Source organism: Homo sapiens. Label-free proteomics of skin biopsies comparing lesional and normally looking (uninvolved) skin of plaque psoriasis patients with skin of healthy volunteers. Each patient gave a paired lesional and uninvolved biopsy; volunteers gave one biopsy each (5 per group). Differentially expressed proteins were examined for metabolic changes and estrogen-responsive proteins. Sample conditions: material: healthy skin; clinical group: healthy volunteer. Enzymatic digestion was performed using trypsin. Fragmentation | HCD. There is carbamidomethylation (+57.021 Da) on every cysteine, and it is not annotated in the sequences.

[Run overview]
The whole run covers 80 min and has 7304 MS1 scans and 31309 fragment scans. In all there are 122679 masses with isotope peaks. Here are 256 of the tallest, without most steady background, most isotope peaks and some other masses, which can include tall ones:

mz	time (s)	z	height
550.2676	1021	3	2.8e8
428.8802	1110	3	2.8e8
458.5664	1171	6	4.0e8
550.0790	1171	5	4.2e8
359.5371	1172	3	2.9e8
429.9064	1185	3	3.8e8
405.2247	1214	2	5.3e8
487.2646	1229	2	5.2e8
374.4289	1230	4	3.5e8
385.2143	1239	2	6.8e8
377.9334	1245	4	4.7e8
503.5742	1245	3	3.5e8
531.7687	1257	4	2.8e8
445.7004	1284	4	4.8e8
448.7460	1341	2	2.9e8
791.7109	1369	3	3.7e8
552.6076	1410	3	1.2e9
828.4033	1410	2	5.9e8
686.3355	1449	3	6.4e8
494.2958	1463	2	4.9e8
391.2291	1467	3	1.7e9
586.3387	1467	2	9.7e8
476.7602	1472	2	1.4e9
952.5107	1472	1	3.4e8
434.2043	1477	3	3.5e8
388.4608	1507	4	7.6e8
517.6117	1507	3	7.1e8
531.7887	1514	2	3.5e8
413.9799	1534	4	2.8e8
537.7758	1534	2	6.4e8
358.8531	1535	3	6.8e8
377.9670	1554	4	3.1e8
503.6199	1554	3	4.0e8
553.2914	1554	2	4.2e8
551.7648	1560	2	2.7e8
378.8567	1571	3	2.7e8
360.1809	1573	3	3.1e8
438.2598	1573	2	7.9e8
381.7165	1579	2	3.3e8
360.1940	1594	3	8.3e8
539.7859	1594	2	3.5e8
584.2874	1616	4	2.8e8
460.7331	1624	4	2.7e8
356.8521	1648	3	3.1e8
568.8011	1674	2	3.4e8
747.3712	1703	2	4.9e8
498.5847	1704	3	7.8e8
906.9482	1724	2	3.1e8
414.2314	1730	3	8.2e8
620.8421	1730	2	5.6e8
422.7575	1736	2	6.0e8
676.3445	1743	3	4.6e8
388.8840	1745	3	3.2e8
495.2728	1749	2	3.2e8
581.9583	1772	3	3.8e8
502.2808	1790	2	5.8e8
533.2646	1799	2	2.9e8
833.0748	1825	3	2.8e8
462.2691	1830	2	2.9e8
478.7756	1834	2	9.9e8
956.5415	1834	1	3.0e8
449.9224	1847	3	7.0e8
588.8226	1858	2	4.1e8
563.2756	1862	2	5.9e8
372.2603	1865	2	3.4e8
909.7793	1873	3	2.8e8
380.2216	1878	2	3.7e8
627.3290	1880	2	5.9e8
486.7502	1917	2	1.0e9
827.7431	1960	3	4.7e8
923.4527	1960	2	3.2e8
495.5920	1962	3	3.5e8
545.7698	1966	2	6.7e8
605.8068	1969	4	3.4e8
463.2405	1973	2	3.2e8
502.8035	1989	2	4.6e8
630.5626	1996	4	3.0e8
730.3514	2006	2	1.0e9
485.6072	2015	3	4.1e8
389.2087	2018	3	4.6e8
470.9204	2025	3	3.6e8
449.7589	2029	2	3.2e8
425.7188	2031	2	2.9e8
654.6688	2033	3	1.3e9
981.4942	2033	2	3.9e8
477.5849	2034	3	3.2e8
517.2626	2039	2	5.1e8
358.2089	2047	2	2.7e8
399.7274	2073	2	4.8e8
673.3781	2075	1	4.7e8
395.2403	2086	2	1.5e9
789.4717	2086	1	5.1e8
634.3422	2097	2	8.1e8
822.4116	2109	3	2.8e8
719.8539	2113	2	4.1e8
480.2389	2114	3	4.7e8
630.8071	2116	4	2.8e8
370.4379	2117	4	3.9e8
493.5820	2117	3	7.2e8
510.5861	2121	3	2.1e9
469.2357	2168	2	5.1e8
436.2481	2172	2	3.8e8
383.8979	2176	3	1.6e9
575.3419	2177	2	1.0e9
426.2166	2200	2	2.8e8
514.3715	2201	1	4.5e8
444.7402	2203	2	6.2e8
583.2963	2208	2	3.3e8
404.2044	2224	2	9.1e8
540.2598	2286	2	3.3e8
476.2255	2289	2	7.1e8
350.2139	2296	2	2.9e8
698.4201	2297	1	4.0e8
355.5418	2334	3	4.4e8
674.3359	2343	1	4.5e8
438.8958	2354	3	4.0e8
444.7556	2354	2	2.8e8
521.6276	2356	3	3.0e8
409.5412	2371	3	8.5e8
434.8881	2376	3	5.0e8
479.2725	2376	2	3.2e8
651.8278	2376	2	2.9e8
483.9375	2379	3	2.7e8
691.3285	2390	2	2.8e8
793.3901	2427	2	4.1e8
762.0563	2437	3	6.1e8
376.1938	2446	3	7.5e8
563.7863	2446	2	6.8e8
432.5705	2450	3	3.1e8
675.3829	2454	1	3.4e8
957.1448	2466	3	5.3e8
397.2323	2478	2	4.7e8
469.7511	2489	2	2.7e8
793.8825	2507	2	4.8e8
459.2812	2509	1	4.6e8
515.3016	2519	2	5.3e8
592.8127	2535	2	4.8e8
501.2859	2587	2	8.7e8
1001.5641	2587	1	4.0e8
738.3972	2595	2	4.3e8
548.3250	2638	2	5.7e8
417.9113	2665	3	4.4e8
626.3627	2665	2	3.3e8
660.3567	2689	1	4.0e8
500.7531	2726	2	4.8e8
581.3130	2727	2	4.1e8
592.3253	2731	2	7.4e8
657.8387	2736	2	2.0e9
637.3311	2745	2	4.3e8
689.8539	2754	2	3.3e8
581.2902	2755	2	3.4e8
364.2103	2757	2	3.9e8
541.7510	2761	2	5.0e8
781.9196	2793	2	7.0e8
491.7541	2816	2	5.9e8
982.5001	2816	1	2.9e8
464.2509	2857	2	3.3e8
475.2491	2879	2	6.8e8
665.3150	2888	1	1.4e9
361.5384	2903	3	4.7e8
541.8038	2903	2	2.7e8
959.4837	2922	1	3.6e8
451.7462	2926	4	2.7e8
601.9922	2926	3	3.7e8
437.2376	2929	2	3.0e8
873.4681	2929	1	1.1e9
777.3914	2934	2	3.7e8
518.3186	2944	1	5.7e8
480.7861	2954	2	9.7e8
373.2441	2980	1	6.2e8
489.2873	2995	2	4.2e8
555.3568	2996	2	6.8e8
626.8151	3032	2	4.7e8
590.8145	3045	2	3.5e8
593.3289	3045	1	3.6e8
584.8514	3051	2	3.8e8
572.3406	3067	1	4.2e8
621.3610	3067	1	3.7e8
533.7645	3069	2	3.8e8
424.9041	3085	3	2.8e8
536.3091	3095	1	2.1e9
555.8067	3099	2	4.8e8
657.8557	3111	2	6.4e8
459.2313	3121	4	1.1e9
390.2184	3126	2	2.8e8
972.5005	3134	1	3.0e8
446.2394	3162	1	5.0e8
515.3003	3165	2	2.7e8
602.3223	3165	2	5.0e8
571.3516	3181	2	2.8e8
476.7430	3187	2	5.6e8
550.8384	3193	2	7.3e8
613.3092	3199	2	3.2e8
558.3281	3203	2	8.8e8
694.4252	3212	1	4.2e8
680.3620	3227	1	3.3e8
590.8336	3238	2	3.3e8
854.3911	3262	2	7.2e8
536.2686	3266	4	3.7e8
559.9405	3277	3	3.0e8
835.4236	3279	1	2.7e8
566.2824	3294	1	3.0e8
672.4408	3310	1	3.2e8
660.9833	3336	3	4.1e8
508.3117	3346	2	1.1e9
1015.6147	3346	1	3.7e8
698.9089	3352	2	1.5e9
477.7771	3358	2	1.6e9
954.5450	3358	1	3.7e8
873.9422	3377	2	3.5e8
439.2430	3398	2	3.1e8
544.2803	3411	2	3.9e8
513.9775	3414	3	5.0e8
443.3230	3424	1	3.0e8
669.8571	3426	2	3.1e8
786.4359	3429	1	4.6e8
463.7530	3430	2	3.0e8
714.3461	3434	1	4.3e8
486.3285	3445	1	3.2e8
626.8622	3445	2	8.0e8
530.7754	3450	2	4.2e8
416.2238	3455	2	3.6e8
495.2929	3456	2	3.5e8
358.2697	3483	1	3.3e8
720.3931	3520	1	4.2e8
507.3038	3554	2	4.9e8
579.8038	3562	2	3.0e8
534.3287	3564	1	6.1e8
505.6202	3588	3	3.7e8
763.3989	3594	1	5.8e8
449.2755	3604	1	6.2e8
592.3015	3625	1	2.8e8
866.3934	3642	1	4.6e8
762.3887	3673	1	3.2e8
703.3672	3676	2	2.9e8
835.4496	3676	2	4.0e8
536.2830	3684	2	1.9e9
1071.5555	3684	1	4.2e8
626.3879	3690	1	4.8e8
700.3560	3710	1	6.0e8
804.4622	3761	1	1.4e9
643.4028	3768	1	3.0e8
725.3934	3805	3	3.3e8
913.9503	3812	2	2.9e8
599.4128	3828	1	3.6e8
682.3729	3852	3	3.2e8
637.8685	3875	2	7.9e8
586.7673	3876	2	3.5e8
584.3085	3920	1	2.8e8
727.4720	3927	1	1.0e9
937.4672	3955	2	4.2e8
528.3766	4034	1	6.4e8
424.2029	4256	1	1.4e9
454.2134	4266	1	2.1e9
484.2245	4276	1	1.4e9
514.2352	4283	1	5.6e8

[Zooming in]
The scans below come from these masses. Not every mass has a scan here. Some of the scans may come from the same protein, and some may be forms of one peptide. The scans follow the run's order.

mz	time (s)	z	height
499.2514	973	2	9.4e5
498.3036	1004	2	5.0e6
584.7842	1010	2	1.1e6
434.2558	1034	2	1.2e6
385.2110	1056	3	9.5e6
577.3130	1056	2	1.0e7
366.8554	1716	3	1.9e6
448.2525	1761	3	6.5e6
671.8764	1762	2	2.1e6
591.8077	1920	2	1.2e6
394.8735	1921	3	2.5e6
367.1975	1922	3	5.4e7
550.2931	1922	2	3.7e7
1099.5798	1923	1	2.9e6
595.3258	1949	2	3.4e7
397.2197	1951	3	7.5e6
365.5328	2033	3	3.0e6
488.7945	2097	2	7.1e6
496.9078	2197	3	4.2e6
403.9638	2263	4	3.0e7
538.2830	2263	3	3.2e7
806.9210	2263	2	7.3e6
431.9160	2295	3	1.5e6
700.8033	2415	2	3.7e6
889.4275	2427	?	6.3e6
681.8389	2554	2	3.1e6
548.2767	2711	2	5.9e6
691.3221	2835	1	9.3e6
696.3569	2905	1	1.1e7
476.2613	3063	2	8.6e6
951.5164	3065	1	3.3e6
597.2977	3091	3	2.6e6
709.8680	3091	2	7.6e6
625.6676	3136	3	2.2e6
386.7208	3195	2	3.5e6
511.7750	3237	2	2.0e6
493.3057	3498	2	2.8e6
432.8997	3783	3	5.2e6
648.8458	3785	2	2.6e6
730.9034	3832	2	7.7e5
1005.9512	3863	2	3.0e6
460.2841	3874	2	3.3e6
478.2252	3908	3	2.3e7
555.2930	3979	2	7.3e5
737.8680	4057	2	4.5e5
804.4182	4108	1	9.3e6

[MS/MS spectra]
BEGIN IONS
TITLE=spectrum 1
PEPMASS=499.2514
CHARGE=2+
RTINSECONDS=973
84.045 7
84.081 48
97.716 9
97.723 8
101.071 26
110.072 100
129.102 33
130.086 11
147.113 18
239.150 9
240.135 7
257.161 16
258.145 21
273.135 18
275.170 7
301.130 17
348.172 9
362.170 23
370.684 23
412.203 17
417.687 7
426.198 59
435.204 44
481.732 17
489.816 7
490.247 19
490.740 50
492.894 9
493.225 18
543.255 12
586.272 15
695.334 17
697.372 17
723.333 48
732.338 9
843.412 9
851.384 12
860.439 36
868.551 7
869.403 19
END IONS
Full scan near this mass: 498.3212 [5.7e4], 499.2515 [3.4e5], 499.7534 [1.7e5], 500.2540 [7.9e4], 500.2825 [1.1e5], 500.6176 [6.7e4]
Putative IDs:
#1 HYREHQK, confident
Protein: Isocitrate dehydrogenase [NADP], mitochondrial (IDH2, P48735)
Ion assignments:
m/z 84.045: immonium E-H2O
m/z 84.081: immonium K-NH3
m/z 101.071: immonium Q
m/z 110.072: immonium H
m/z 129.102: y1-H2O
m/z 130.086: y1-NH3
m/z 147.113: y1
m/z 257.161: y2-H2O
m/z 258.145: y2-NH3
m/z 273.135: a2
m/z 275.170: y2
m/z 301.130: b2
m/z 362.170: b5^2
m/z 417.687: b6-NH3^2
m/z 426.198: b6^2
m/z 490.247: precursor-H2O^2
m/z 490.740: precursor-NH3^2
m/z 586.272: b4
m/z 695.334: a5
m/z 697.372: y5
m/z 723.333: b5
m/z 843.412: y6-NH3
m/z 851.384: b6
m/z 860.439: y6

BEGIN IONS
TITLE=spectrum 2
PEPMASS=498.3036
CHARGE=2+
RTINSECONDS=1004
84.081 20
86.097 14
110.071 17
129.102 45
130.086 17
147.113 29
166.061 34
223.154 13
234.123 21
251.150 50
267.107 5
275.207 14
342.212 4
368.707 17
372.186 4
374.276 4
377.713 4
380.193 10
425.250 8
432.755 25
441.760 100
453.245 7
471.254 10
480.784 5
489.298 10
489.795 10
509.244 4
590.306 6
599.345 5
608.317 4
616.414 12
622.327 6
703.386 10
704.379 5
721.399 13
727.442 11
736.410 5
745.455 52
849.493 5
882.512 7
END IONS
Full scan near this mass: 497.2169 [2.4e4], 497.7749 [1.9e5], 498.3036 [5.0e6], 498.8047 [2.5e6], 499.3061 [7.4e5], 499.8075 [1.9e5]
Putative IDs:
#1 IHENKVKK, confident
Protein: Asporin (ASPN, Q9BXN1)
Ion assignments:
m/z 84.081: immonium K-NH3
m/z 86.097: immonium L/I
m/z 110.071: immonium H
m/z 129.102: y1-H2O
m/z 130.086: y1-NH3
m/z 147.113: y1
m/z 223.154: a2
m/z 251.150: b2
m/z 267.107: int(HE)
m/z 275.207: y2
m/z 342.212: int(NKV)
m/z 372.186: int(ENK)
m/z 374.276: y3
m/z 380.193: b3
m/z 425.250: b7^2
m/z 432.755: y7-H2O^2
m/z 441.760: y7^2
m/z 471.254: int(ENKV)
m/z 489.298: precursor-H2O^2
m/z 509.244: int(HENK)
m/z 616.414: y5
m/z 622.327: b5
m/z 703.386: b6-H2O
m/z 721.399: b6
m/z 727.442: y6-H2O
m/z 745.455: y6
m/z 849.493: b7
m/z 882.512: y7

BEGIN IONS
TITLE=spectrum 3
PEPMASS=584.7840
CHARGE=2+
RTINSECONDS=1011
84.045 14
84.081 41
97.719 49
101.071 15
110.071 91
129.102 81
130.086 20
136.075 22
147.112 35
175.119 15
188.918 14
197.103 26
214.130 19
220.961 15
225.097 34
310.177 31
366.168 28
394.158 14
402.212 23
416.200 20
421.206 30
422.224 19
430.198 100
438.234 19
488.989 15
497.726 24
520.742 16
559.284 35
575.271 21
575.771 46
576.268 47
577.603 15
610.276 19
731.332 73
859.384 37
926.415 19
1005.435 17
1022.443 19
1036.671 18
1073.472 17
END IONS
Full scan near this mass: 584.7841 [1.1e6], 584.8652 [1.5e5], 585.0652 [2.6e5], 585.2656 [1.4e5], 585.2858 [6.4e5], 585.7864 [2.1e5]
Putative IDs:
#1 GRHAHGDQYK, confident
Protein: Isocitrate dehydrogenase [NADP], mitochondrial (IDH2, P48735)
Ion assignments:
m/z 84.045: immonium Q-NH3
m/z 84.081: immonium K-NH3
m/z 101.071: immonium Q
m/z 110.071: immonium H
m/z 129.102: y1-H2O
m/z 130.086: y1-NH3
m/z 136.075: immonium Y
m/z 147.112: y1
m/z 197.103: b2-NH3
m/z 214.130: b2
m/z 310.177: y2
m/z 366.168: b7^2
m/z 421.206: y3-NH3
m/z 422.224: b4
m/z 430.198: b8^2
m/z 438.234: y3
m/z 559.284: b5
m/z 575.771: precursor-H2O^2
m/z 576.268: precursor-NH3^2
m/z 610.276: y5
m/z 731.332: b7
m/z 859.384: b8
m/z 1005.435: b9-NH3
m/z 1022.443: b9

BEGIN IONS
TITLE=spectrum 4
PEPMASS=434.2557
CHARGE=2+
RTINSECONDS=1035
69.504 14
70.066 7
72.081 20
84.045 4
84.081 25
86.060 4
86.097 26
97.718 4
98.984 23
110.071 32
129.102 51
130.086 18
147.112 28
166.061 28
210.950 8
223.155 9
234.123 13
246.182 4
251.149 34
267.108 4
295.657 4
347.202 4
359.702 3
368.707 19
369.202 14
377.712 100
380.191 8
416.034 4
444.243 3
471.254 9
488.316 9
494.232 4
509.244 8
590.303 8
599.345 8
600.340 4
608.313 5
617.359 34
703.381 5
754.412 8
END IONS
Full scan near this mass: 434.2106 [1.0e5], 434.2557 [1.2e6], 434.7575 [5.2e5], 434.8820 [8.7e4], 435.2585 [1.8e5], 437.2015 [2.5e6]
Compared with scan 2, the neutral mass is about 128.10 Da lighter. The peaks in common include scan 2's b2, b3 and y1. Shifted by that mass: scan 2's b5 to 494.232 (b4 here), y3 to 246.182 (y2 here), y5 to 488.316 (y4 here), y6 to 617.359 (y5 here), y7 to 754.412 (y6 here).
Putative IDs:
#1 IHENKVK, confident
Protein: Asporin (ASPN, Q9BXN1)
Ion assignments:
m/z 72.081: immonium V
m/z 84.045: immonium E-H2O
m/z 84.081: immonium K-NH3
m/z 86.097: immonium L/I
m/z 110.071: immonium H
m/z 129.102: y1-H2O
m/z 130.086: y1-NH3
m/z 147.112: y1
m/z 223.155: a2
m/z 246.182: y2
m/z 251.149: b2
m/z 267.108: int(HE)
m/z 368.707: y6-H2O^2
m/z 369.202: y6-NH3^2
m/z 377.712: y6^2
m/z 380.191: b3
m/z 471.254: int(ENKV)
m/z 488.316: y4
m/z 494.232: b4
m/z 509.244: int(HENK)
m/z 599.345: y5-H2O
m/z 617.359: y5
m/z 703.381: b6-H2O
m/z 754.412: y6

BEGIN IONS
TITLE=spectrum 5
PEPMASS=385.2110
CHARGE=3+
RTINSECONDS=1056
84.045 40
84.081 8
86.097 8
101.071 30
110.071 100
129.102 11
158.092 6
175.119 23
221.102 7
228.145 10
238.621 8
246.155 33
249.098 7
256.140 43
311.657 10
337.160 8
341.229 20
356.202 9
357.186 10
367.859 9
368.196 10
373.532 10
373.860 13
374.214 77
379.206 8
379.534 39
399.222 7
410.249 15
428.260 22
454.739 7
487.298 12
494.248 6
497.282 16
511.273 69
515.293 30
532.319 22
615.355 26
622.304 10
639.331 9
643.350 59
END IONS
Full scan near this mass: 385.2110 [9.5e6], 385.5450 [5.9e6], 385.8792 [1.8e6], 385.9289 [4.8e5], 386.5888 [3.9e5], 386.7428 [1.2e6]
Putative IDs:
#1 RALSSQHQAR, confident
Protein: Endoplasmic reticulum chaperone BiP (HSPA5, P11021)
Ion assignments:
m/z 84.045: immonium Q-NH3
m/z 86.097: immonium L/I
m/z 101.071: immonium Q
m/z 110.071: immonium H
m/z 158.092: y1-NH3
m/z 175.119: y1
m/z 228.145: b2
m/z 246.155: y2
m/z 256.140: y4^2
m/z 311.657: y5-NH3^2
m/z 337.160: int(HQA)
m/z 341.229: b3
m/z 356.202: y3-H2O
m/z 357.186: y3-NH3
m/z 374.214: y3
m/z 379.206: precursor-H2O^3
m/z 379.534: precursor-NH3^3
m/z 410.249: b4-H2O
m/z 428.260: b4
m/z 454.739: b8^2
m/z 487.298: a5
m/z 494.248: y4-NH3
m/z 497.282: b5-H2O
m/z 511.273: y4
m/z 515.293: b5
m/z 615.355: a6
m/z 622.304: y5-NH3
m/z 639.331: y5
m/z 643.350: b6

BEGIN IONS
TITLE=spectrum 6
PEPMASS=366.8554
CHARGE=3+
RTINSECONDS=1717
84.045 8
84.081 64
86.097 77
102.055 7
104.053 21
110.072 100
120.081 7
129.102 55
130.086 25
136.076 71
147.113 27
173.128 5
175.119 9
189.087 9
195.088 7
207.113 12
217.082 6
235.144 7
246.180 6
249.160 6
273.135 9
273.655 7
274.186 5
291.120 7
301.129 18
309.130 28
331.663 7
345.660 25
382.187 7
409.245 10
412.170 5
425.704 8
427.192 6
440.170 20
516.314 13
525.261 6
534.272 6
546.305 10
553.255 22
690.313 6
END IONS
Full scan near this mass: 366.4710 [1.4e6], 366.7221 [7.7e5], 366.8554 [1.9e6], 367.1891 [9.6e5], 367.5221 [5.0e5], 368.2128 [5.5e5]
Putative IDs:
#1 HGNMLHYVK, confident
Protein: Coatomer subunit alpha (COPA, P53621)
Ion assignments:
m/z 84.081: immonium K-NH3
m/z 86.097: immonium L/I
m/z 104.053: immonium M
m/z 110.072: immonium H
m/z 129.102: y1-H2O
m/z 130.086: y1-NH3
m/z 136.076: immonium Y
m/z 147.113: y1
m/z 195.088: b2
m/z 246.180: y2
m/z 273.135: int(HY-CO)
m/z 273.655: y4^2
m/z 291.120: b3-H2O
m/z 301.129: int(HY)
m/z 309.130: b3
m/z 345.660: b6^2
m/z 382.187: int(MLH)
m/z 409.245: y3
m/z 427.192: b7^2
m/z 440.170: b4
m/z 525.261: a5
m/z 546.305: y4
m/z 553.255: b5
m/z 690.313: b6

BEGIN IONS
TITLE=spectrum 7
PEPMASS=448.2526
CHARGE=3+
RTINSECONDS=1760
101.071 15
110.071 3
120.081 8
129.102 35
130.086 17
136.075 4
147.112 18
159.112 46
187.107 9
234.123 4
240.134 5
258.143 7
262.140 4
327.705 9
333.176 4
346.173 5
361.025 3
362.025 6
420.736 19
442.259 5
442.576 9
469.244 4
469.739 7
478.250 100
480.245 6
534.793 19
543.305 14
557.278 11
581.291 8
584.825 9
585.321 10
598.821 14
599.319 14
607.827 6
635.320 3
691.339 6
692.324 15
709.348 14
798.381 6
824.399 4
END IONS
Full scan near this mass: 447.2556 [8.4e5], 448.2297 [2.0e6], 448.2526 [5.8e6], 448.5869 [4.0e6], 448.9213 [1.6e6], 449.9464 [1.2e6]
Putative IDs:
#1 RLLRDADDLQK, confident
Protein: Apolipoprotein E (APOE, P02649)
Ion assignments:
m/z 101.071: immonium Q
m/z 129.102: y1-H2O
m/z 130.086: y1-NH3
m/z 147.112: y1
m/z 258.143: y2-NH3
m/z 327.705: b5^2
m/z 420.736: b7^2
m/z 442.576: precursor-NH3^3
m/z 469.244: b8-H2O^2
m/z 469.739: b8-NH3^2
m/z 478.250: b8^2
m/z 534.793: b9^2
m/z 598.821: b10^2
m/z 599.319: b10^2 iso1

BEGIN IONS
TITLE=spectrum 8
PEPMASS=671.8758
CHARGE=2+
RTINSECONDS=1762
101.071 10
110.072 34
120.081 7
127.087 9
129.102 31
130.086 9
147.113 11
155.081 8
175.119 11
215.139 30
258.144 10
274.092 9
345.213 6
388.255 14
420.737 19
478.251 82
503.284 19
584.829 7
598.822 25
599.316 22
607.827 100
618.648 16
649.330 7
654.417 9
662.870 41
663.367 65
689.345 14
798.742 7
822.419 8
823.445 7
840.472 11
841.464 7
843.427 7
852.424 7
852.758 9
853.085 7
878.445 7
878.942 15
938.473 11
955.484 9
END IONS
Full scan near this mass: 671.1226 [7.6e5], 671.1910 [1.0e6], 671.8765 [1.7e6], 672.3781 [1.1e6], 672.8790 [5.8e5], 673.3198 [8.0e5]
The same neutral mass as scan 7, in a different charge state and at about the same time. The peaks in common include scan 7's b7^2, b8^2, b10^2 and y1.
Putative IDs:
#1 RLLRDADDLQK, fairly confident
Protein: Apolipoprotein E (APOE, P02649)
Ion assignments:
m/z 101.071: immonium Q
m/z 129.102: y1-H2O
m/z 130.086: y1-NH3
m/z 147.113: y1
m/z 258.144: y2-NH3
m/z 388.255: y3
m/z 420.737: b7^2
m/z 478.251: b8^2
m/z 503.284: y4
m/z 598.822: b10^2
m/z 662.870: precursor-H2O^2
m/z 663.367: precursor-NH3^2
m/z 689.345: y6
m/z 823.445: b7-NH3
m/z 840.472: b7
m/z 938.473: b8-NH3
m/z 955.484: b8

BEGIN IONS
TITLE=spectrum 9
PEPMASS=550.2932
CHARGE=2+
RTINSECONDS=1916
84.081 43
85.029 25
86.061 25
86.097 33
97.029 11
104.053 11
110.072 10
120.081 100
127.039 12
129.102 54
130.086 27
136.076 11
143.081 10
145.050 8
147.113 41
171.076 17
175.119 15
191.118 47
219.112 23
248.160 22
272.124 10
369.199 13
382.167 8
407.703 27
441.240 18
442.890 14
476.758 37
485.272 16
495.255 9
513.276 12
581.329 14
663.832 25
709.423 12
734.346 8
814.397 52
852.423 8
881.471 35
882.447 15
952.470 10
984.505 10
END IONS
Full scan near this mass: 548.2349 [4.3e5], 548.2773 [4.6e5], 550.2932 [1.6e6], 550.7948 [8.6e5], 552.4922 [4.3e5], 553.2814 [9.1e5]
Putative IDs:
#1 FAGDKGYLTK, confident
Protein: Protein S100-A10 (S100A10, P60903)
Ion assignments:
m/z 84.081: immonium K-NH3
m/z 86.097: immonium L/I
m/z 120.081: immonium F
m/z 129.102: y1-H2O
m/z 130.086: y1-NH3
m/z 136.076: immonium Y
m/z 147.113: y1
m/z 191.118: a2
m/z 219.112: b2
m/z 248.160: y2
m/z 441.240: y8^2
m/z 476.758: y9^2
m/z 581.329: y5
m/z 709.423: y6
m/z 852.423: b8
m/z 881.471: y8

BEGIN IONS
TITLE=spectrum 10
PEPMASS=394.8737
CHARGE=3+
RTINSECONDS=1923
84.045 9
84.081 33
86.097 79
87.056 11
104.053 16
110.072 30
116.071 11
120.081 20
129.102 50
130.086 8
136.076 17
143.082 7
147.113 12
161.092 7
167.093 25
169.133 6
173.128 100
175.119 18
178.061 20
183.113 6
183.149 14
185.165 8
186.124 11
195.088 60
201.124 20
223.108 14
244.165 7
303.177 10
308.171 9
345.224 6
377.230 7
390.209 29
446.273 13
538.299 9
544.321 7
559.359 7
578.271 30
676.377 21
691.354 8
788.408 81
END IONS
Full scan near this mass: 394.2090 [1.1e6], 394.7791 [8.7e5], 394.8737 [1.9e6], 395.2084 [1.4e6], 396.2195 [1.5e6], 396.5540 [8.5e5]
Putative IDs:
#1 SLGHPIGMSGAR, confident
Protein: Acetyl-CoA acetyltransferase, mitochondrial (ACAT1, P24752)
Ion assignments:
m/z 86.097: immonium L/I
m/z 104.053: immonium M
m/z 110.072: immonium H
m/z 167.093: int(GH-CO)
m/z 173.128: a2
m/z 175.119: y1
m/z 183.113: b2-H2O
m/z 195.088: int(GH)
m/z 201.124: b2
m/z 303.177: y3
m/z 308.171: int(LGH)
m/z 390.209: y4
m/z 578.271: y6
m/z 691.354: y7
m/z 788.408: y8

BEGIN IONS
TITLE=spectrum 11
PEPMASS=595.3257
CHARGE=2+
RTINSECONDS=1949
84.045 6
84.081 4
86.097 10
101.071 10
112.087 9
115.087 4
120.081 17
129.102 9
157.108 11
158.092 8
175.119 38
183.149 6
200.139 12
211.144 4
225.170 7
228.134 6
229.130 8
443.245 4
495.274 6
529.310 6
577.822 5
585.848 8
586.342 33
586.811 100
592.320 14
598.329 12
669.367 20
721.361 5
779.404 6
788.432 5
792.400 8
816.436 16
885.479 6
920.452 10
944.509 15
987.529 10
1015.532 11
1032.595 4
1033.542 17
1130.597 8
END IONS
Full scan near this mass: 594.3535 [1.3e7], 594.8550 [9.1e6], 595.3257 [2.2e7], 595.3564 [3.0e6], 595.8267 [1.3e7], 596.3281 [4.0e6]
Putative IDs:
#1 RLQAEAFQAR, confident
Protein: Apolipoprotein E (APOE, P02649)
Ion assignments:
m/z 84.045: immonium E-H2O
m/z 86.097: immonium L/I
m/z 101.071: immonium Q
m/z 112.087: immonium R-NH3
m/z 120.081: immonium F
m/z 157.108: y1-H2O
m/z 158.092: y1-NH3
m/z 175.119: y1
m/z 229.130: y2-NH3
m/z 586.811: precursor-NH3^2
m/z 592.320: y5
m/z 598.329: b5
m/z 669.367: b6
m/z 721.361: y6
m/z 792.400: y7
m/z 816.436: b7
m/z 920.452: y8
m/z 1015.532: b9
m/z 1033.542: y9

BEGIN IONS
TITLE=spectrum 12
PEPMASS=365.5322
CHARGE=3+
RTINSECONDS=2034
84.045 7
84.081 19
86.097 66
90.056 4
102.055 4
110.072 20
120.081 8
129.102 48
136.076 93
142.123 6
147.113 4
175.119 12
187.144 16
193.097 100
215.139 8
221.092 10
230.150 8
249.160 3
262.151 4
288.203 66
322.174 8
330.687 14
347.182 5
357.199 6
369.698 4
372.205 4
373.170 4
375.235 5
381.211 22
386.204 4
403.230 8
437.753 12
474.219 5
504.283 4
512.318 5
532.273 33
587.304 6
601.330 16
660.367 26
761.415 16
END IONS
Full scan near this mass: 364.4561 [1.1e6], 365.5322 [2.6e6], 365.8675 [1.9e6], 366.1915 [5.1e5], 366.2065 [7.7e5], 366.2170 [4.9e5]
Putative IDs:
#1 GYLTKEDLR, confident
Protein: Protein S100-A10 (S100A10, P60903)
Ion assignments:
m/z 84.045: immonium E-H2O
m/z 84.081: immonium K-NH3
m/z 86.097: immonium L/I
m/z 102.055: immonium E
m/z 136.076: immonium Y
m/z 175.119: y1
m/z 187.144: int(LT-CO)
m/z 193.097: a2
m/z 215.139: int(LT)
m/z 221.092: b2
m/z 230.150: int(TK)
m/z 288.203: y2
m/z 322.174: y5-NH3^2
m/z 330.687: y5^2
m/z 372.205: y6-H2O^2
m/z 373.170: int(KED)
m/z 381.211: y6^2
m/z 386.204: y3-NH3
m/z 403.230: y3
m/z 437.753: y7^2
m/z 474.219: int(TKED)
m/z 532.273: y4
m/z 660.367: y5
m/z 761.415: y6

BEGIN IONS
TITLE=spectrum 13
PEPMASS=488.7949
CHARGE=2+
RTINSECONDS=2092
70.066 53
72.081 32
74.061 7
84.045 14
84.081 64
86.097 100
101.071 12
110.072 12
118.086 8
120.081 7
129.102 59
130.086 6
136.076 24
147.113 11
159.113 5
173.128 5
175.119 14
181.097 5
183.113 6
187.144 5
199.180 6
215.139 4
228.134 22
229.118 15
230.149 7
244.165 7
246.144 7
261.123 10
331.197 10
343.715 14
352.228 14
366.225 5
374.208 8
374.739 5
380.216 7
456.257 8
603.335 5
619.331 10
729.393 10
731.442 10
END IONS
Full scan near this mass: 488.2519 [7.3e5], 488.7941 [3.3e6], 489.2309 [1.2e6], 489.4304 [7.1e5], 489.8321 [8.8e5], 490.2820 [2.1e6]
Putative IDs:
#1 KTKPYIQV, doubtful
Protein: Endoplasmic reticulum chaperone BiP (HSPA5, P11021), if the peptide is right
Ion assignments:
m/z 70.066: immonium P
m/z 72.081: immonium V
m/z 74.061: immonium T
m/z 84.045: immonium Q-NH3
m/z 84.081: immonium K-NH3
m/z 86.097: immonium L/I
m/z 101.071: immonium Q
m/z 118.086: y1
m/z 136.076: immonium Y
m/z 228.134: y2-H2O
m/z 229.118: y2-NH3
m/z 230.149: b2
m/z 246.144: y2
m/z 261.123: int(PY)
m/z 366.225: b6^2
m/z 374.208: int(PYI)
m/z 731.442: b6

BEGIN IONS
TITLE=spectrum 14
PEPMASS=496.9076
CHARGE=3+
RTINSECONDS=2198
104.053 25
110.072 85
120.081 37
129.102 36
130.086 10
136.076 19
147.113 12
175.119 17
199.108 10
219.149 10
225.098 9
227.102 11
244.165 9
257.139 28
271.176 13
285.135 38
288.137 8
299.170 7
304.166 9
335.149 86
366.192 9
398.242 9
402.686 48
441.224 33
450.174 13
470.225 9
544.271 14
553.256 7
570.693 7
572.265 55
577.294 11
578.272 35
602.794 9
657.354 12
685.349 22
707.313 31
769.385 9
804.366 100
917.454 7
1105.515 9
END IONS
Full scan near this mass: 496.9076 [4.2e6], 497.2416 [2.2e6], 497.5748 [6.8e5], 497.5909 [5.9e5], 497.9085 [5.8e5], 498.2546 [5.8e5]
Putative IDs:
#1 HFVGMLPEKDCR, confident
Protein: Destrin (DSTN, P60981)
Ion assignments:
m/z 104.053: immonium M
m/z 110.072: immonium H
m/z 120.081: immonium F
m/z 175.119: y1
m/z 199.108: int(PE-CO)
m/z 227.102: int(PE)
m/z 257.139: a2
m/z 285.135: b2
m/z 288.137: int(VGM)
m/z 304.166: int(FVG)
m/z 335.149: y2
m/z 366.192: b3-H2O
m/z 402.686: y6^2
m/z 441.224: b4
m/z 450.174: y3
m/z 470.225: int(PEKD)
m/z 544.271: a5
m/z 553.256: y9^2
m/z 572.265: b5
m/z 578.272: y4
m/z 602.794: y10^2
m/z 657.354: a6
m/z 685.349: b6
m/z 707.313: y5
m/z 804.366: y6
m/z 917.454: y7
m/z 1105.515: y9

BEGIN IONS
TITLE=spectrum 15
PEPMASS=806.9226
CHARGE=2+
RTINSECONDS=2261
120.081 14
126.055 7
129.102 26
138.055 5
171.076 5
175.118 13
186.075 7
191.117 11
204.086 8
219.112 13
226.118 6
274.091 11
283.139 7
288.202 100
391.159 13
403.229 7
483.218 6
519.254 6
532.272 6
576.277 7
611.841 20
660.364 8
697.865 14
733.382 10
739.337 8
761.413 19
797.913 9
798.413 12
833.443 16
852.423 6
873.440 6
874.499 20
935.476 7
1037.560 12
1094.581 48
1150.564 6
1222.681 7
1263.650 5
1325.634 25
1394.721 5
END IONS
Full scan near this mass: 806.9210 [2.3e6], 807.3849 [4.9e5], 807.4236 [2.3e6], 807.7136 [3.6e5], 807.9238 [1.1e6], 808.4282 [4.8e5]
Relative to scan 9, the neutral mass is about 513.26 Da heavier. Shared peaks include that scan's b2 and b8. Moved by the same mass: that scan's y1 to 660.364 (y5 here), y2 to 761.413 (y6 here), y5 to 1094.581 (y9 here), y6 to 1222.681 (y10 here), y8 to 1394.721 (y12 here).
Putative IDs:
#1 FAGDKGYLTKEDLR, confident
Protein: Protein S100-A10 (S100A10, P60903)
Ion assignments:
m/z 120.081: immonium F
m/z 175.118: y1
m/z 191.117: a2
m/z 219.112: b2
m/z 288.202: y2
m/z 391.159: b4
m/z 403.229: y3
m/z 519.254: b5
m/z 532.272: y4
m/z 576.277: b6
m/z 611.841: y10^2
m/z 660.364: y5
m/z 697.865: y12^2
m/z 733.382: y13^2
m/z 739.337: b7
m/z 761.413: y6
m/z 797.913: precursor-H2O^2
m/z 798.413: precursor-H2O^2 iso1
m/z 852.423: b8
m/z 874.499: y7
m/z 1037.560: y8
m/z 1094.581: y9
m/z 1222.681: y10
m/z 1325.634: b12
m/z 1394.721: y12

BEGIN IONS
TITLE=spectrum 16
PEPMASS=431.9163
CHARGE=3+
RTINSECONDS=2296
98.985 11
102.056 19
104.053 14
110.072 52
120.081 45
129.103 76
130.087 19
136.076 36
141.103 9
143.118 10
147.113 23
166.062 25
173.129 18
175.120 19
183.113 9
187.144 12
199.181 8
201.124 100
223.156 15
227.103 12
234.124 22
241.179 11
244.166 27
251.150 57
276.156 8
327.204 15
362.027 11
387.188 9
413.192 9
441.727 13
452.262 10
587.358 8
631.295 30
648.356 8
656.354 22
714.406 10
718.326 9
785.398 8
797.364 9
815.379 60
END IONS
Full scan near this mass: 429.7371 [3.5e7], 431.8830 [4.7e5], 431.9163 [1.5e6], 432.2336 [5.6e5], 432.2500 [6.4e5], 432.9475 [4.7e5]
Putative IDs:
#1 IKGLPEGFAHPK, confident
Protein: Sulfide:quinone oxidoreductase, mitochondrial (SQOR, Q9Y6N5)
Ion assignments:
m/z 102.056: immonium E
m/z 110.072: immonium H
m/z 120.081: immonium F
m/z 129.103: y1-H2O
m/z 130.087: y1-NH3
m/z 141.103: b3-H2O^2
m/z 147.113: y1
m/z 244.166: y2
m/z 413.192: int(GFAH)
m/z 441.727: y8^2
m/z 452.262: y4
m/z 656.354: y6
m/z 785.398: y7

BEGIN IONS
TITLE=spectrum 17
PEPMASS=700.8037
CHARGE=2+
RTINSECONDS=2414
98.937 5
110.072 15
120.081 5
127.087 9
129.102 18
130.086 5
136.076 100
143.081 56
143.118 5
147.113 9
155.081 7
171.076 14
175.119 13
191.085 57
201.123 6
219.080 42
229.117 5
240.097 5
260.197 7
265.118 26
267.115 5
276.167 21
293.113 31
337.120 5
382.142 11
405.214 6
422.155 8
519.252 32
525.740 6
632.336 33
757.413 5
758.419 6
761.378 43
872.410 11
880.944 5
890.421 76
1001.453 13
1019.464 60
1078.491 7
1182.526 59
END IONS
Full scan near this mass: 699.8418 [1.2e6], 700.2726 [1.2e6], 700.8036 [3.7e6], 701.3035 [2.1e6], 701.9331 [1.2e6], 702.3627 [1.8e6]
Putative IDs:
#1 SMYEEEINETR, confident
Protein: Lamin-B1 (LMNB1, P20700)
Ion assignments:
m/z 136.076: immonium Y
m/z 175.119: y1
m/z 191.085: a2
m/z 219.080: b2
m/z 265.118: int(YE-CO)
m/z 276.167: y2
m/z 293.113: int(YE)
m/z 382.142: b3
m/z 422.155: int(YEE)
m/z 519.252: y4
m/z 632.336: y5
m/z 761.378: y6
m/z 872.410: y7-H2O
m/z 890.421: y7
m/z 1001.453: y8-H2O
m/z 1019.464: y8
m/z 1182.526: y9

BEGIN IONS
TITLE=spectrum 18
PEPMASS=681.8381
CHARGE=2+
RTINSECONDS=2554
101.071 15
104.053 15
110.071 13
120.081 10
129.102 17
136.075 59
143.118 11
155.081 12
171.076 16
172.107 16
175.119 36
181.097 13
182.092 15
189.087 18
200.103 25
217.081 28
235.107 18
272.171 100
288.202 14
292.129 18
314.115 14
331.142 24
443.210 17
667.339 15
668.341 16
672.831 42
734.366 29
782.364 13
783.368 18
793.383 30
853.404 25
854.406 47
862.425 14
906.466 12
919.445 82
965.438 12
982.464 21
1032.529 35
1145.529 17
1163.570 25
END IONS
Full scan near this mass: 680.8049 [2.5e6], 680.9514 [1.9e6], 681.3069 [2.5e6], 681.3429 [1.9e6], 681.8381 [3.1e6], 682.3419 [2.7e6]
Putative IDs:
#1 QAMLGQSTEELR, confident
Protein: Apolipoprotein E (APOE, P02649)
Ion assignments:
m/z 101.071: a1
m/z 104.053: immonium M
m/z 171.076: int(ST-H2O)
m/z 172.107: a2
m/z 175.119: y1
m/z 182.092: b2-H2O
m/z 189.087: int(ST)
m/z 200.103: b2
m/z 288.202: y2
m/z 314.115: b3-NH3
m/z 331.142: b3
m/z 672.831: precursor-H2O^2
m/z 734.366: y6
m/z 862.425: y7
m/z 919.445: y8
m/z 1032.529: y9
m/z 1163.570: y10

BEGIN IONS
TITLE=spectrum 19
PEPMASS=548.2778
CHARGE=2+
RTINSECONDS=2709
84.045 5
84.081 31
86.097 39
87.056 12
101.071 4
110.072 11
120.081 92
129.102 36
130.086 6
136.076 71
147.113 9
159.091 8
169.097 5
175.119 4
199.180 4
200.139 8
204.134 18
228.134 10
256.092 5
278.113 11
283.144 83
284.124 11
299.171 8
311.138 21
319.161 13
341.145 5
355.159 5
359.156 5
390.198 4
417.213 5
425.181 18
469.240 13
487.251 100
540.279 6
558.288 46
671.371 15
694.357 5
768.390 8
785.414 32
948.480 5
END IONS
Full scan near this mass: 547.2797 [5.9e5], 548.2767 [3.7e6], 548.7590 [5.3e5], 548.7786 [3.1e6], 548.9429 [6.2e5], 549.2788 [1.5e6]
Putative IDs:
#1 FYNLAPADGK, confident
Protein: EH domain-containing protein 2 (EHD2, Q9NZN4)
Ion assignments:
m/z 84.081: immonium K-NH3
m/z 86.097: immonium L/I
m/z 87.056: immonium N
m/z 120.081: immonium F
m/z 129.102: y1-H2O
m/z 130.086: y1-NH3
m/z 136.076: immonium Y
m/z 147.113: y1
m/z 169.097: int(AP)
m/z 200.139: int(NL-CO)
m/z 204.134: y2
m/z 228.134: int(NL)
m/z 278.113: int(YN)
m/z 283.144: a2
m/z 284.124: int(PAD)
m/z 299.171: int(NLA)
m/z 311.138: b2
m/z 319.161: y3
m/z 341.145: int(PADG)
m/z 355.159: int(APAD)
m/z 390.198: y4
m/z 425.181: b3
m/z 469.240: y5-H2O
m/z 487.251: y5
m/z 540.279: y6-H2O
m/z 558.288: y6
m/z 671.371: y7
m/z 768.390: y8-NH3
m/z 785.414: y8
m/z 948.480: y9

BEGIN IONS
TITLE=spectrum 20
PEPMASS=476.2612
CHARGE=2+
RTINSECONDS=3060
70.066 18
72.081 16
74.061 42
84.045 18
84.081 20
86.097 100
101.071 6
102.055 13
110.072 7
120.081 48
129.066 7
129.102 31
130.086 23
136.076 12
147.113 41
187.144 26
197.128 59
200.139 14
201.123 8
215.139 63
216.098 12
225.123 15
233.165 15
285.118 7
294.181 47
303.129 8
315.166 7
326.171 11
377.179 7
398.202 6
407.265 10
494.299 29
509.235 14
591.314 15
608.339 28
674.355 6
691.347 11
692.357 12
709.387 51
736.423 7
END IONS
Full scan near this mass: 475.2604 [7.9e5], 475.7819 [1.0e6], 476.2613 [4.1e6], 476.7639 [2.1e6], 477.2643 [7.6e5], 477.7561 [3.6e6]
Putative IDs:
#1 EIQSSFIK, fairly confident
Protein: Fibrous sheath-interacting protein 2 (FSIP2, Q5CZC0)
Ion assignments:
m/z 84.045: immonium E-H2O
m/z 84.081: immonium K-NH3
m/z 86.097: immonium L/I
m/z 101.071: immonium Q
m/z 102.055: a1
m/z 120.081: immonium F
m/z 129.102: y1-H2O
m/z 130.086: y1-NH3
m/z 147.113: y1
m/z 215.139: a2
m/z 216.098: int(QS)
m/z 225.123: b2-H2O
m/z 285.118: int(QSS-H2O)
m/z 303.129: int(QSS)
m/z 407.265: y3
m/z 494.299: y4
m/z 692.357: y6-NH3
m/z 709.387: y6

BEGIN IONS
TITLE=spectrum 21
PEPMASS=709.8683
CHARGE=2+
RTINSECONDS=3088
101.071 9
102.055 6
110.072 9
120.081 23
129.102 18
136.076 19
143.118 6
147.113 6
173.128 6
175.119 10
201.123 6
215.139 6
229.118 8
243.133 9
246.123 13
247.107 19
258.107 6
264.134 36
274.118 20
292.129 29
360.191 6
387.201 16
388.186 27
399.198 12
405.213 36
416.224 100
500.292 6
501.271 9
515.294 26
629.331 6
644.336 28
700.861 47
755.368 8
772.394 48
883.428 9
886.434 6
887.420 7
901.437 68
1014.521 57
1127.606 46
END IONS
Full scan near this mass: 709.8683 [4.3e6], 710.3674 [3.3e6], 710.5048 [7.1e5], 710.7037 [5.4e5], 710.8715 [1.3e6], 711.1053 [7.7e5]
Putative IDs:
#1 QYLLEQEVPGSR, confident
Protein: EH domain-containing protein 2 (EHD2, Q9NZN4)
Ion assignments:
m/z 101.071: a1
m/z 102.055: immonium E
m/z 136.076: immonium Y
m/z 175.119: y1
m/z 201.123: int(EV-CO)
m/z 215.139: int(LE-CO)
m/z 229.118: int(EV)
m/z 243.133: int(LE)
m/z 258.107: int(EQ)
m/z 264.134: a2
m/z 274.118: b2-H2O
m/z 292.129: b2
m/z 387.201: b3-H2O
m/z 388.186: b3-NH3
m/z 399.198: y4-NH3
m/z 405.213: b3
m/z 416.224: y4
m/z 501.271: b4-NH3
m/z 515.294: y5
m/z 629.331: b5-H2O
m/z 644.336: y6
m/z 700.861: precursor-H2O^2
m/z 755.368: y7-NH3
m/z 772.394: y7
m/z 883.428: y8-H2O
m/z 886.434: b7-H2O
m/z 887.420: b7-NH3
m/z 901.437: y8
m/z 1014.521: y9
m/z 1127.606: y10

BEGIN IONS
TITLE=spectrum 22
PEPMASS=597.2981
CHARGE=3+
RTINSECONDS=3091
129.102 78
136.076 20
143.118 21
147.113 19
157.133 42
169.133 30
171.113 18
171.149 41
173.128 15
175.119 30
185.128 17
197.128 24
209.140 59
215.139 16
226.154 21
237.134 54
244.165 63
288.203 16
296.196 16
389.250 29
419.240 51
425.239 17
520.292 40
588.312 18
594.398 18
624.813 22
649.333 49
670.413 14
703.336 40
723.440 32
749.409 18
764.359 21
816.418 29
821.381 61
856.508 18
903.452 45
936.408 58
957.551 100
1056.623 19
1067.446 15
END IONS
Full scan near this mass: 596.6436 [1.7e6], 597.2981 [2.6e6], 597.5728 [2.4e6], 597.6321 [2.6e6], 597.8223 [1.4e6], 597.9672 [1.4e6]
Putative IDs:
#1 VAKPVVEMDGDEMTRI, confident
Protein: Isocitrate dehydrogenase [NADP], mitochondrial (IDH2, P48735)
Ion assignments:
m/z 143.118: a2
m/z 171.113: b2
m/z 288.203: y2
m/z 296.196: int(PVV)
m/z 389.250: y3
m/z 425.239: int(PVVE)
m/z 520.292: y4
m/z 594.398: b6
m/z 649.333: y5
m/z 723.440: b7
m/z 764.359: y6
m/z 821.381: y7
m/z 936.408: y8
m/z 1067.446: y9

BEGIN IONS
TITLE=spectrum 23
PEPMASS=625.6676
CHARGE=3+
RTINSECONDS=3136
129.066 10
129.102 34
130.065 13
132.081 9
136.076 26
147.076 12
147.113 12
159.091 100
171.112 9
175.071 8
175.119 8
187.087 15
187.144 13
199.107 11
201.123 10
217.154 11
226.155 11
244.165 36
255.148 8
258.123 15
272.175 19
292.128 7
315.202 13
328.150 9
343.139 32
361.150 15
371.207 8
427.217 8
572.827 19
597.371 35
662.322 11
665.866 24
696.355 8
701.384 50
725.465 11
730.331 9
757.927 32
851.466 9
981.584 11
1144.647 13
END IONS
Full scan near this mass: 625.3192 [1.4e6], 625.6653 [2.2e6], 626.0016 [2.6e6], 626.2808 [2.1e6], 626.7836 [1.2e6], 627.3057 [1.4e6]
Putative IDs:
#1 SSWLAWYQQKPGKAPK, confident
Protein: Immunoglobulin kappa variable 1D-12 (IGKV1D-12, P01611) (or a close relative)
Ion assignments:
m/z 129.102: y1-H2O
m/z 136.076: immonium Y
m/z 147.076: a2
m/z 147.113: y1
m/z 159.091: immonium W
m/z 175.071: b2
m/z 226.155: y2-H2O
m/z 244.165: y2
m/z 258.123: int(AW)
m/z 292.128: int(YQ)
m/z 315.202: y3
m/z 343.139: b3-H2O
m/z 361.150: b3
m/z 371.207: int(WLA)
m/z 572.827: y10^2
m/z 597.371: y6
m/z 665.866: y11^2
m/z 701.384: y12^2
m/z 725.465: y7
m/z 757.927: y13^2
m/z 981.584: y9
m/z 1144.647: y10

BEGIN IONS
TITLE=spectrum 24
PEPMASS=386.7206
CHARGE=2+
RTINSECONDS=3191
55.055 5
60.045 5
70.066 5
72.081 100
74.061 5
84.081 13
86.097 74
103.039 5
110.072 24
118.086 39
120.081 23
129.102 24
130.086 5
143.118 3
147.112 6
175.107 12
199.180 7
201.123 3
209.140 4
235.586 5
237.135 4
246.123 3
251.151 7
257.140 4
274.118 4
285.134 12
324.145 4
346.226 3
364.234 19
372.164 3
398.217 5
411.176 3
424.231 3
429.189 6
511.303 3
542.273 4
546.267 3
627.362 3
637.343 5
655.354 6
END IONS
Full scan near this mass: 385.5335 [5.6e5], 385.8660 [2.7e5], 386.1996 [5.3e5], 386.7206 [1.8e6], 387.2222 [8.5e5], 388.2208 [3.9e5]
Putative IDs:
#1 LIHFSGV, fairly confident
Protein: T-complex protein 1 subunit beta (CCT2, P78371)
Ion assignments:
m/z 60.045: immonium S
m/z 72.081: immonium V
m/z 86.097: immonium L/I
m/z 110.072: immonium H
m/z 118.086: y1
m/z 120.081: immonium F
m/z 175.107: y2
m/z 199.180: a2
m/z 251.151: int(IH)
m/z 257.140: int(HF-CO)
m/z 285.134: int(HF)
m/z 346.226: b3-H2O
m/z 364.234: b3
m/z 372.164: int(HFS)
m/z 398.217: int(IHF)
m/z 429.189: int(HFSG)
m/z 511.303: b4
m/z 546.267: y5
m/z 627.362: a6
m/z 637.343: b6-H2O
m/z 655.354: b6

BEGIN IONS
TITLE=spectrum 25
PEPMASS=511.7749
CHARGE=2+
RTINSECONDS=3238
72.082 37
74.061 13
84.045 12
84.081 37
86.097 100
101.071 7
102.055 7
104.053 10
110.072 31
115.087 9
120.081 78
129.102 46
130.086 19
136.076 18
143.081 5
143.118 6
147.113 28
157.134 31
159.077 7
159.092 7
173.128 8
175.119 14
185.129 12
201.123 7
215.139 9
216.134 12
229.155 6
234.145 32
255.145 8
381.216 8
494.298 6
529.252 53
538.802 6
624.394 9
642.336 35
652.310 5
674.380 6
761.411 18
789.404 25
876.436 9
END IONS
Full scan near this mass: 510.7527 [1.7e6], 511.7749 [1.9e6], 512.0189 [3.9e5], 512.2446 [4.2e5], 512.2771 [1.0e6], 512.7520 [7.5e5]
Putative IDs:
#1 RWADIFSK, fairly confident
Protein: Phospholipase B-like 1 (PLBD1, Q6P4A8)
Ion assignments:
m/z 84.081: immonium K-NH3
m/z 86.097: immonium L/I
m/z 120.081: immonium F
m/z 129.102: y1-H2O
m/z 130.086: y1-NH3
m/z 147.113: y1
m/z 159.092: immonium W
m/z 216.134: y2-H2O
m/z 234.145: y2
m/z 381.216: y3
m/z 494.298: y4
m/z 529.252: b4
m/z 642.336: b5
m/z 761.411: a6
m/z 789.404: b6
m/z 876.436: b7

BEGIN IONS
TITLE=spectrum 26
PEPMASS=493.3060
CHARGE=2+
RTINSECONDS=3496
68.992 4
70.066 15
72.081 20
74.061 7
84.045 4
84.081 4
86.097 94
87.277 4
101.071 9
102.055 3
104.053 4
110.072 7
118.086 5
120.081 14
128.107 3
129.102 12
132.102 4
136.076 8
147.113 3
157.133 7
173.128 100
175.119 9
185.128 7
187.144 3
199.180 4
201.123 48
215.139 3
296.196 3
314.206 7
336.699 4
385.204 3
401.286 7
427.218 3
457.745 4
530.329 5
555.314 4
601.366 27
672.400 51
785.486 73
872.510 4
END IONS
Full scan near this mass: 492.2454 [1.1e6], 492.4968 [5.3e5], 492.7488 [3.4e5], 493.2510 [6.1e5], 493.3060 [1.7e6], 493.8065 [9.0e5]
Putative IDs:
#1 TVLAAELLR, confident
Protein: T-complex protein 1 subunit beta (CCT2, P78371)
Ion assignments:
m/z 72.081: immonium V
m/z 74.061: a1
m/z 84.045: immonium E-H2O
m/z 86.097: immonium L/I
m/z 102.055: immonium E
m/z 157.133: int(LA-CO)
m/z 173.128: a2
m/z 175.119: y1
m/z 185.128: int(LA)
m/z 201.123: b2
m/z 296.196: b3-H2O
m/z 314.206: b3
m/z 385.204: int(LAAE)
m/z 401.286: y3
m/z 530.329: y4
m/z 601.366: y5
m/z 672.400: y6
m/z 785.486: y7

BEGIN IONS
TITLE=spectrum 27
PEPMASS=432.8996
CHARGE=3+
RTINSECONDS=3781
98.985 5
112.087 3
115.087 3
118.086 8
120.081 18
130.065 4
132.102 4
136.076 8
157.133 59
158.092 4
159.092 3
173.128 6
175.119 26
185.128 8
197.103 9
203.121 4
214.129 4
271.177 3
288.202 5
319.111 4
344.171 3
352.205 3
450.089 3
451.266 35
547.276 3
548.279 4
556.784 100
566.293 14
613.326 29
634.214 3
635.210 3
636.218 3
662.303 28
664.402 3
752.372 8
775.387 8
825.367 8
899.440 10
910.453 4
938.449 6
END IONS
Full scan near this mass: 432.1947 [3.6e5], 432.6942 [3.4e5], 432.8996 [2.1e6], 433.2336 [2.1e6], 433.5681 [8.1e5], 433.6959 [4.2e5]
Putative IDs:
#1 ALGRFWDYLR, confident
Protein: Apolipoprotein E (APOE, P02649)
Ion assignments:
m/z 112.087: immonium R-NH3
m/z 120.081: immonium F
m/z 136.076: immonium Y
m/z 157.133: a2
m/z 158.092: y1-NH3
m/z 159.092: immonium W
m/z 175.119: y1
m/z 185.128: b2
m/z 214.129: int(GR)
m/z 271.177: y2-NH3
m/z 288.202: y2
m/z 451.266: y3
m/z 547.276: int(GRFW)
m/z 548.279: y4-H2O
m/z 556.784: y8^2
m/z 566.293: y4
m/z 613.326: y9^2
m/z 752.372: y5
m/z 899.440: y6

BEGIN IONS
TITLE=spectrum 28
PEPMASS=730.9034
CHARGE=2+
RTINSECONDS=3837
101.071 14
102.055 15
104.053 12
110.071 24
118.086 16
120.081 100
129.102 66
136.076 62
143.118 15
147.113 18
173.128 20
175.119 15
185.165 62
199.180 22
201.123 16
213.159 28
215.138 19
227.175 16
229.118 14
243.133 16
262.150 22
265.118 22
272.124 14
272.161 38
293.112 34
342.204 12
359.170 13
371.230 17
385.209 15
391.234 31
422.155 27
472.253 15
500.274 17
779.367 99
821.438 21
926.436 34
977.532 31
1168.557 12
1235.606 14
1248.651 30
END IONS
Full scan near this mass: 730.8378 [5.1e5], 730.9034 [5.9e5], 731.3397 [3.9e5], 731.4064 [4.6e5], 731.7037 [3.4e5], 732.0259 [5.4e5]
Putative IDs:
#1 LVGDVGVTITDPFK, fairly confident
Protein: Destrin (DSTN, P60981)
Ion assignments:
m/z 120.081: immonium F
m/z 129.102: y1-H2O
m/z 147.113: y1
m/z 185.165: a2
m/z 213.159: b2
m/z 272.124: int(VGD)
m/z 371.230: int(GVTI)
m/z 385.209: b4
m/z 391.234: y3
m/z 821.438: y7
m/z 977.532: y9
m/z 1248.651: y12

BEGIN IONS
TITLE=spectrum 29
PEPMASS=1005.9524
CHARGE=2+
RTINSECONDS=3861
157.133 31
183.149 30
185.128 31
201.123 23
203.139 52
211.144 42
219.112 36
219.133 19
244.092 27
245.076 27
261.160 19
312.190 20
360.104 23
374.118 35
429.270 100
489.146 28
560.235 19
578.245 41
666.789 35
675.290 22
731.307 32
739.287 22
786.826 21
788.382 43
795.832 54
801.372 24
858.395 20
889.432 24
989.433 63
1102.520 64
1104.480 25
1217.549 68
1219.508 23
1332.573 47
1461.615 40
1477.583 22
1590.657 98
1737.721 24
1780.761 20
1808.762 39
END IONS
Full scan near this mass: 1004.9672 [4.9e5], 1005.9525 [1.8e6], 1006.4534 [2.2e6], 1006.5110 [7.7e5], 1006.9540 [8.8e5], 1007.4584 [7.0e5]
Putative IDs:
#1 LSDVDRDGMLDDEEFALA, confident
Protein: EH domain-containing protein 2 (EHD2, Q9NZN4)
Ion assignments:
m/z 185.128: y2-H2O
m/z 201.123: b2
m/z 203.139: y2
m/z 219.112: int(FA)
m/z 245.076: int(DE)
m/z 360.104: int(DDE)
m/z 374.118: int(DEE)
m/z 489.146: int(DDEE)
m/z 666.789: b12^2
m/z 731.307: b13^2
m/z 786.826: b14-H2O^2
m/z 795.832: b14^2
m/z 801.372: b7
m/z 858.395: b8
m/z 989.433: b9
m/z 1102.520: b10
m/z 1217.549: b11
m/z 1332.573: b12
m/z 1461.615: b13
m/z 1590.657: b14
m/z 1737.721: b15
m/z 1780.761: a16
m/z 1808.762: b16

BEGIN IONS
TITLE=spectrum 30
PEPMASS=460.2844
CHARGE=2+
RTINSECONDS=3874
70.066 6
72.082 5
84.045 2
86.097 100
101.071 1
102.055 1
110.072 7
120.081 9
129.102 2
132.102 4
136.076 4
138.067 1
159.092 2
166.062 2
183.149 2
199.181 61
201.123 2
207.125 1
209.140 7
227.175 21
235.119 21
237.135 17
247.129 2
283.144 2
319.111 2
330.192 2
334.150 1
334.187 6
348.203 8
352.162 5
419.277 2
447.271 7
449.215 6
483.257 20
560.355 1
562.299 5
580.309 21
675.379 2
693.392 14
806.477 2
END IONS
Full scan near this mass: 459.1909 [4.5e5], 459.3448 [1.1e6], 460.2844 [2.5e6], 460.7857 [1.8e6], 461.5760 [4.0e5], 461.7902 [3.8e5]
Putative IDs:
#1 LILPHVDI, confident
Protein: Isocitrate dehydrogenase [NADP], mitochondrial (IDH2, P48735)
Ion assignments:
m/z 70.066: immonium P
m/z 72.082: immonium V
m/z 86.097: immonium L/I
m/z 110.072: immonium H
m/z 132.102: y1
m/z 199.181: a2
m/z 207.125: int(PH-CO)
m/z 209.140: int(HV-CO)
m/z 227.175: b2
m/z 235.119: int(PH)
m/z 237.135: int(HV)
m/z 247.129: y2
m/z 334.187: int(PHV)
m/z 348.203: int(LPH)
m/z 352.162: int(HVD)
m/z 447.271: int(LPHV)
m/z 449.215: int(PHVD)
m/z 483.257: y4
m/z 562.299: y5-H2O
m/z 580.309: y5
m/z 675.379: y6-H2O
m/z 693.392: y6
m/z 806.477: y7

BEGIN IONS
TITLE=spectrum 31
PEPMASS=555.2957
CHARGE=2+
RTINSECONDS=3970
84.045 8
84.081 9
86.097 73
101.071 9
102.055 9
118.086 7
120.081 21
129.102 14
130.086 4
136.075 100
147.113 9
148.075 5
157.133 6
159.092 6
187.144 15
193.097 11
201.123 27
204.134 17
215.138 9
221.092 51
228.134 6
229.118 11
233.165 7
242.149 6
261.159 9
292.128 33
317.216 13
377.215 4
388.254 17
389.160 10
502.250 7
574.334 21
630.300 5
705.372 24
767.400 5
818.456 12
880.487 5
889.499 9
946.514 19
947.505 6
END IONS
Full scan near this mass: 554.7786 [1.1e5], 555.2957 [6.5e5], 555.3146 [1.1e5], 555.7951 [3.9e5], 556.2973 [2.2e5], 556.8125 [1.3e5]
Putative IDs:
#1 YGALMWALGK, confident
Protein: EH domain-containing protein 2 (EHD2, Q9NZN4)
Ion assignments:
m/z 84.081: immonium K-NH3
m/z 86.097: immonium L/I
m/z 129.102: y1-H2O
m/z 130.086: y1-NH3
m/z 136.075: immonium Y
m/z 147.113: y1
m/z 159.092: immonium W
m/z 193.097: a2
m/z 204.134: y2
m/z 221.092: b2
m/z 242.149: int(GAL)
m/z 292.128: b3
m/z 317.216: y3
m/z 388.254: y4
m/z 389.160: int(MWA)
m/z 502.250: int(ALMW)
m/z 574.334: y5
m/z 705.372: y6
m/z 818.456: y7
m/z 889.499: y8
m/z 946.514: y9

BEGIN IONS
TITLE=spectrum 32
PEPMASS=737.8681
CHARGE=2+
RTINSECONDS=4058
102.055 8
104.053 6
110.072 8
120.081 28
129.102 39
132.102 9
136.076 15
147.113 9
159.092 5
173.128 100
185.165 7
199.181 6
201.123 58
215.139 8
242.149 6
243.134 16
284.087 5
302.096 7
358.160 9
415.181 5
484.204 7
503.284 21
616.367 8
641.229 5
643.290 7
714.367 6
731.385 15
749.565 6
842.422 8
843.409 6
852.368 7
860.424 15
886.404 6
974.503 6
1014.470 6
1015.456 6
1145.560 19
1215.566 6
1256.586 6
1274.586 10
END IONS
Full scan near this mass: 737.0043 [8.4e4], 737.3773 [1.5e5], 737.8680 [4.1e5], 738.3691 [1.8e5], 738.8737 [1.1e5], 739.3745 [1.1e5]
Putative IDs:
#1 SLEGDLEDLKDQI, confident
Protein: Lamin-B1 (LMNB1, P20700)
Ion assignments:
m/z 102.055: immonium E
m/z 132.102: y1
m/z 173.128: a2
m/z 201.123: b2
m/z 242.149: y2-H2O
m/z 243.134: y2-NH3
m/z 284.087: int(EGD-H2O)
m/z 302.096: int(EGD)
m/z 358.160: y3-NH3
m/z 415.181: int(LEGD)
m/z 484.204: b5-H2O
m/z 503.284: y4
m/z 616.367: y5
m/z 714.367: y6-NH3
m/z 731.385: y6
m/z 842.422: y7-H2O
m/z 843.409: y7-NH3
m/z 860.424: y7
m/z 1145.560: y10
m/z 1215.566: b11
m/z 1256.586: y11-H2O
m/z 1274.586: y11

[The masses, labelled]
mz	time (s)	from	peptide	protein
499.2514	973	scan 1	HYREHQK	IDH2
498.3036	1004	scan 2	IHENKVKK	ASPN
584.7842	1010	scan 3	GRHAHGDQYK	IDH2
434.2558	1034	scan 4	IHENKVK	ASPN
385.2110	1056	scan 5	RALSSQHQAR	HSPA5
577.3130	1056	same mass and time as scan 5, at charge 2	RALSSQHQAR	HSPA5
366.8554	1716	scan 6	HGNMLHYVK	COPA
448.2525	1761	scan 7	RLLRDADDLQK	APOE
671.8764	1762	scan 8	RLLRDADDLQK	APOE
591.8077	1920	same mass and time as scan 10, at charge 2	SLGHPIGMSGAR	ACAT1
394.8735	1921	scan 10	SLGHPIGMSGAR	ACAT1
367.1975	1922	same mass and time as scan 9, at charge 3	FAGDKGYLTK	S100A10
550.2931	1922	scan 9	FAGDKGYLTK	S100A10
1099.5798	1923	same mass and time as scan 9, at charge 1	FAGDKGYLTK	S100A10
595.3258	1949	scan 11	RLQAEAFQAR	APOE
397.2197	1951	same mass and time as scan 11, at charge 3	RLQAEAFQAR	APOE
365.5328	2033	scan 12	GYLTKEDLR	S100A10
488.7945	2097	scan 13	KTKPYIQV (only a guess)	HSPA5, if the peptide is right
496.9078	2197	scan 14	HFVGMLPEKDCR	DSTN
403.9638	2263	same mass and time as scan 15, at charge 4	FAGDKGYLTKEDLR	S100A10
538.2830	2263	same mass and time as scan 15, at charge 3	FAGDKGYLTKEDLR	S100A10
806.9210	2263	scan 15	FAGDKGYLTKEDLR	S100A10
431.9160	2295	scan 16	IKGLPEGFAHPK	SQOR
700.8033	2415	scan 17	SMYEEEINETR	LMNB1
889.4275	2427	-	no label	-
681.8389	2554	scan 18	QAMLGQSTEELR	APOE
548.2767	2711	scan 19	FYNLAPADGK	EHD2
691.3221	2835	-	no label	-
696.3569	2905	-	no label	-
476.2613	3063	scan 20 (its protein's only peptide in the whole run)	EIQSSFIK	FSIP2 (rests on one peptide)
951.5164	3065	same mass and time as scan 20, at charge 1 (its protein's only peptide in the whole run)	EIQSSFIK	FSIP2 (rests on one peptide)
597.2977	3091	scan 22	VAKPVVEMDGDEMTRI	IDH2
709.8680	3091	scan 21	QYLLEQEVPGSR	EHD2
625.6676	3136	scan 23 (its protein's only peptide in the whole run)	SSWLAWYQQKPGKAPK	IGKV1D-12 (or a close relative) (rests on one peptide)
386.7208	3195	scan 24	LIHFSGV	CCT2
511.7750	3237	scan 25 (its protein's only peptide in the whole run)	RWADIFSK	PLBD1 (rests on one peptide)
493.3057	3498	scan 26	TVLAAELLR	CCT2
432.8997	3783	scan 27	ALGRFWDYLR	APOE
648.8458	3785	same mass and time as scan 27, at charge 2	ALGRFWDYLR	APOE
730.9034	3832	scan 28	LVGDVGVTITDPFK	DSTN
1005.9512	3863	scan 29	LSDVDRDGMLDDEEFALA	EHD2
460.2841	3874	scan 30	LILPHVDI	IDH2
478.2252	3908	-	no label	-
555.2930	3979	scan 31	YGALMWALGK	EHD2
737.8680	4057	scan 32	SLEGDLEDLKDQI	LMNB1
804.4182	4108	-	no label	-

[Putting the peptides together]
- Scans 1, 3, 22 and 30: 4 peptides of Isocitrate dehydrogenase [NADP], mitochondrial (IDH2, P48735). These scans cover residues 46-61, 70-77, 171-180 and 354-360 of its 452 residues.
- Scans 2 and 4: 2 peptides of Asporin (ASPN, Q9BXN1). These scans cover residues 178-185 of its 380 residues.
- Scans 7, 8, 11, 18 and 27: 4 peptides of Apolipoprotein E (APOE, P02649). These scans cover residues 47-56, 141-152, 165-175 and 269-278 of its 317 residues.
- Scans 9, 12 and 15: 3 peptides of Protein S100-A10 (S100A10, P60903). These scans cover residues 19-32 of its 97 residues.
- Scans 14 and 28: 2 peptides of Destrin (DSTN, P60981). These scans cover residues 56-81 of its 165 residues.
- Scans 17 and 32: 2 peptides of Lamin-B1 (LMNB1, P20700). These scans cover residues 158-170 and 210-220 of its 586 residues.
- Scans 19, 21, 29 and 31: 4 peptides of EH domain-containing protein 2 (EHD2, Q9NZN4). These scans cover residues 76-87, 233-242, 457-466 and 492-509 of its 543 residues.
- Scans 24 and 26: 2 peptides of T-complex protein 1 subunit beta (CCT2, P78371). These scans cover residues 103-111 and 359-365 of its 535 residues.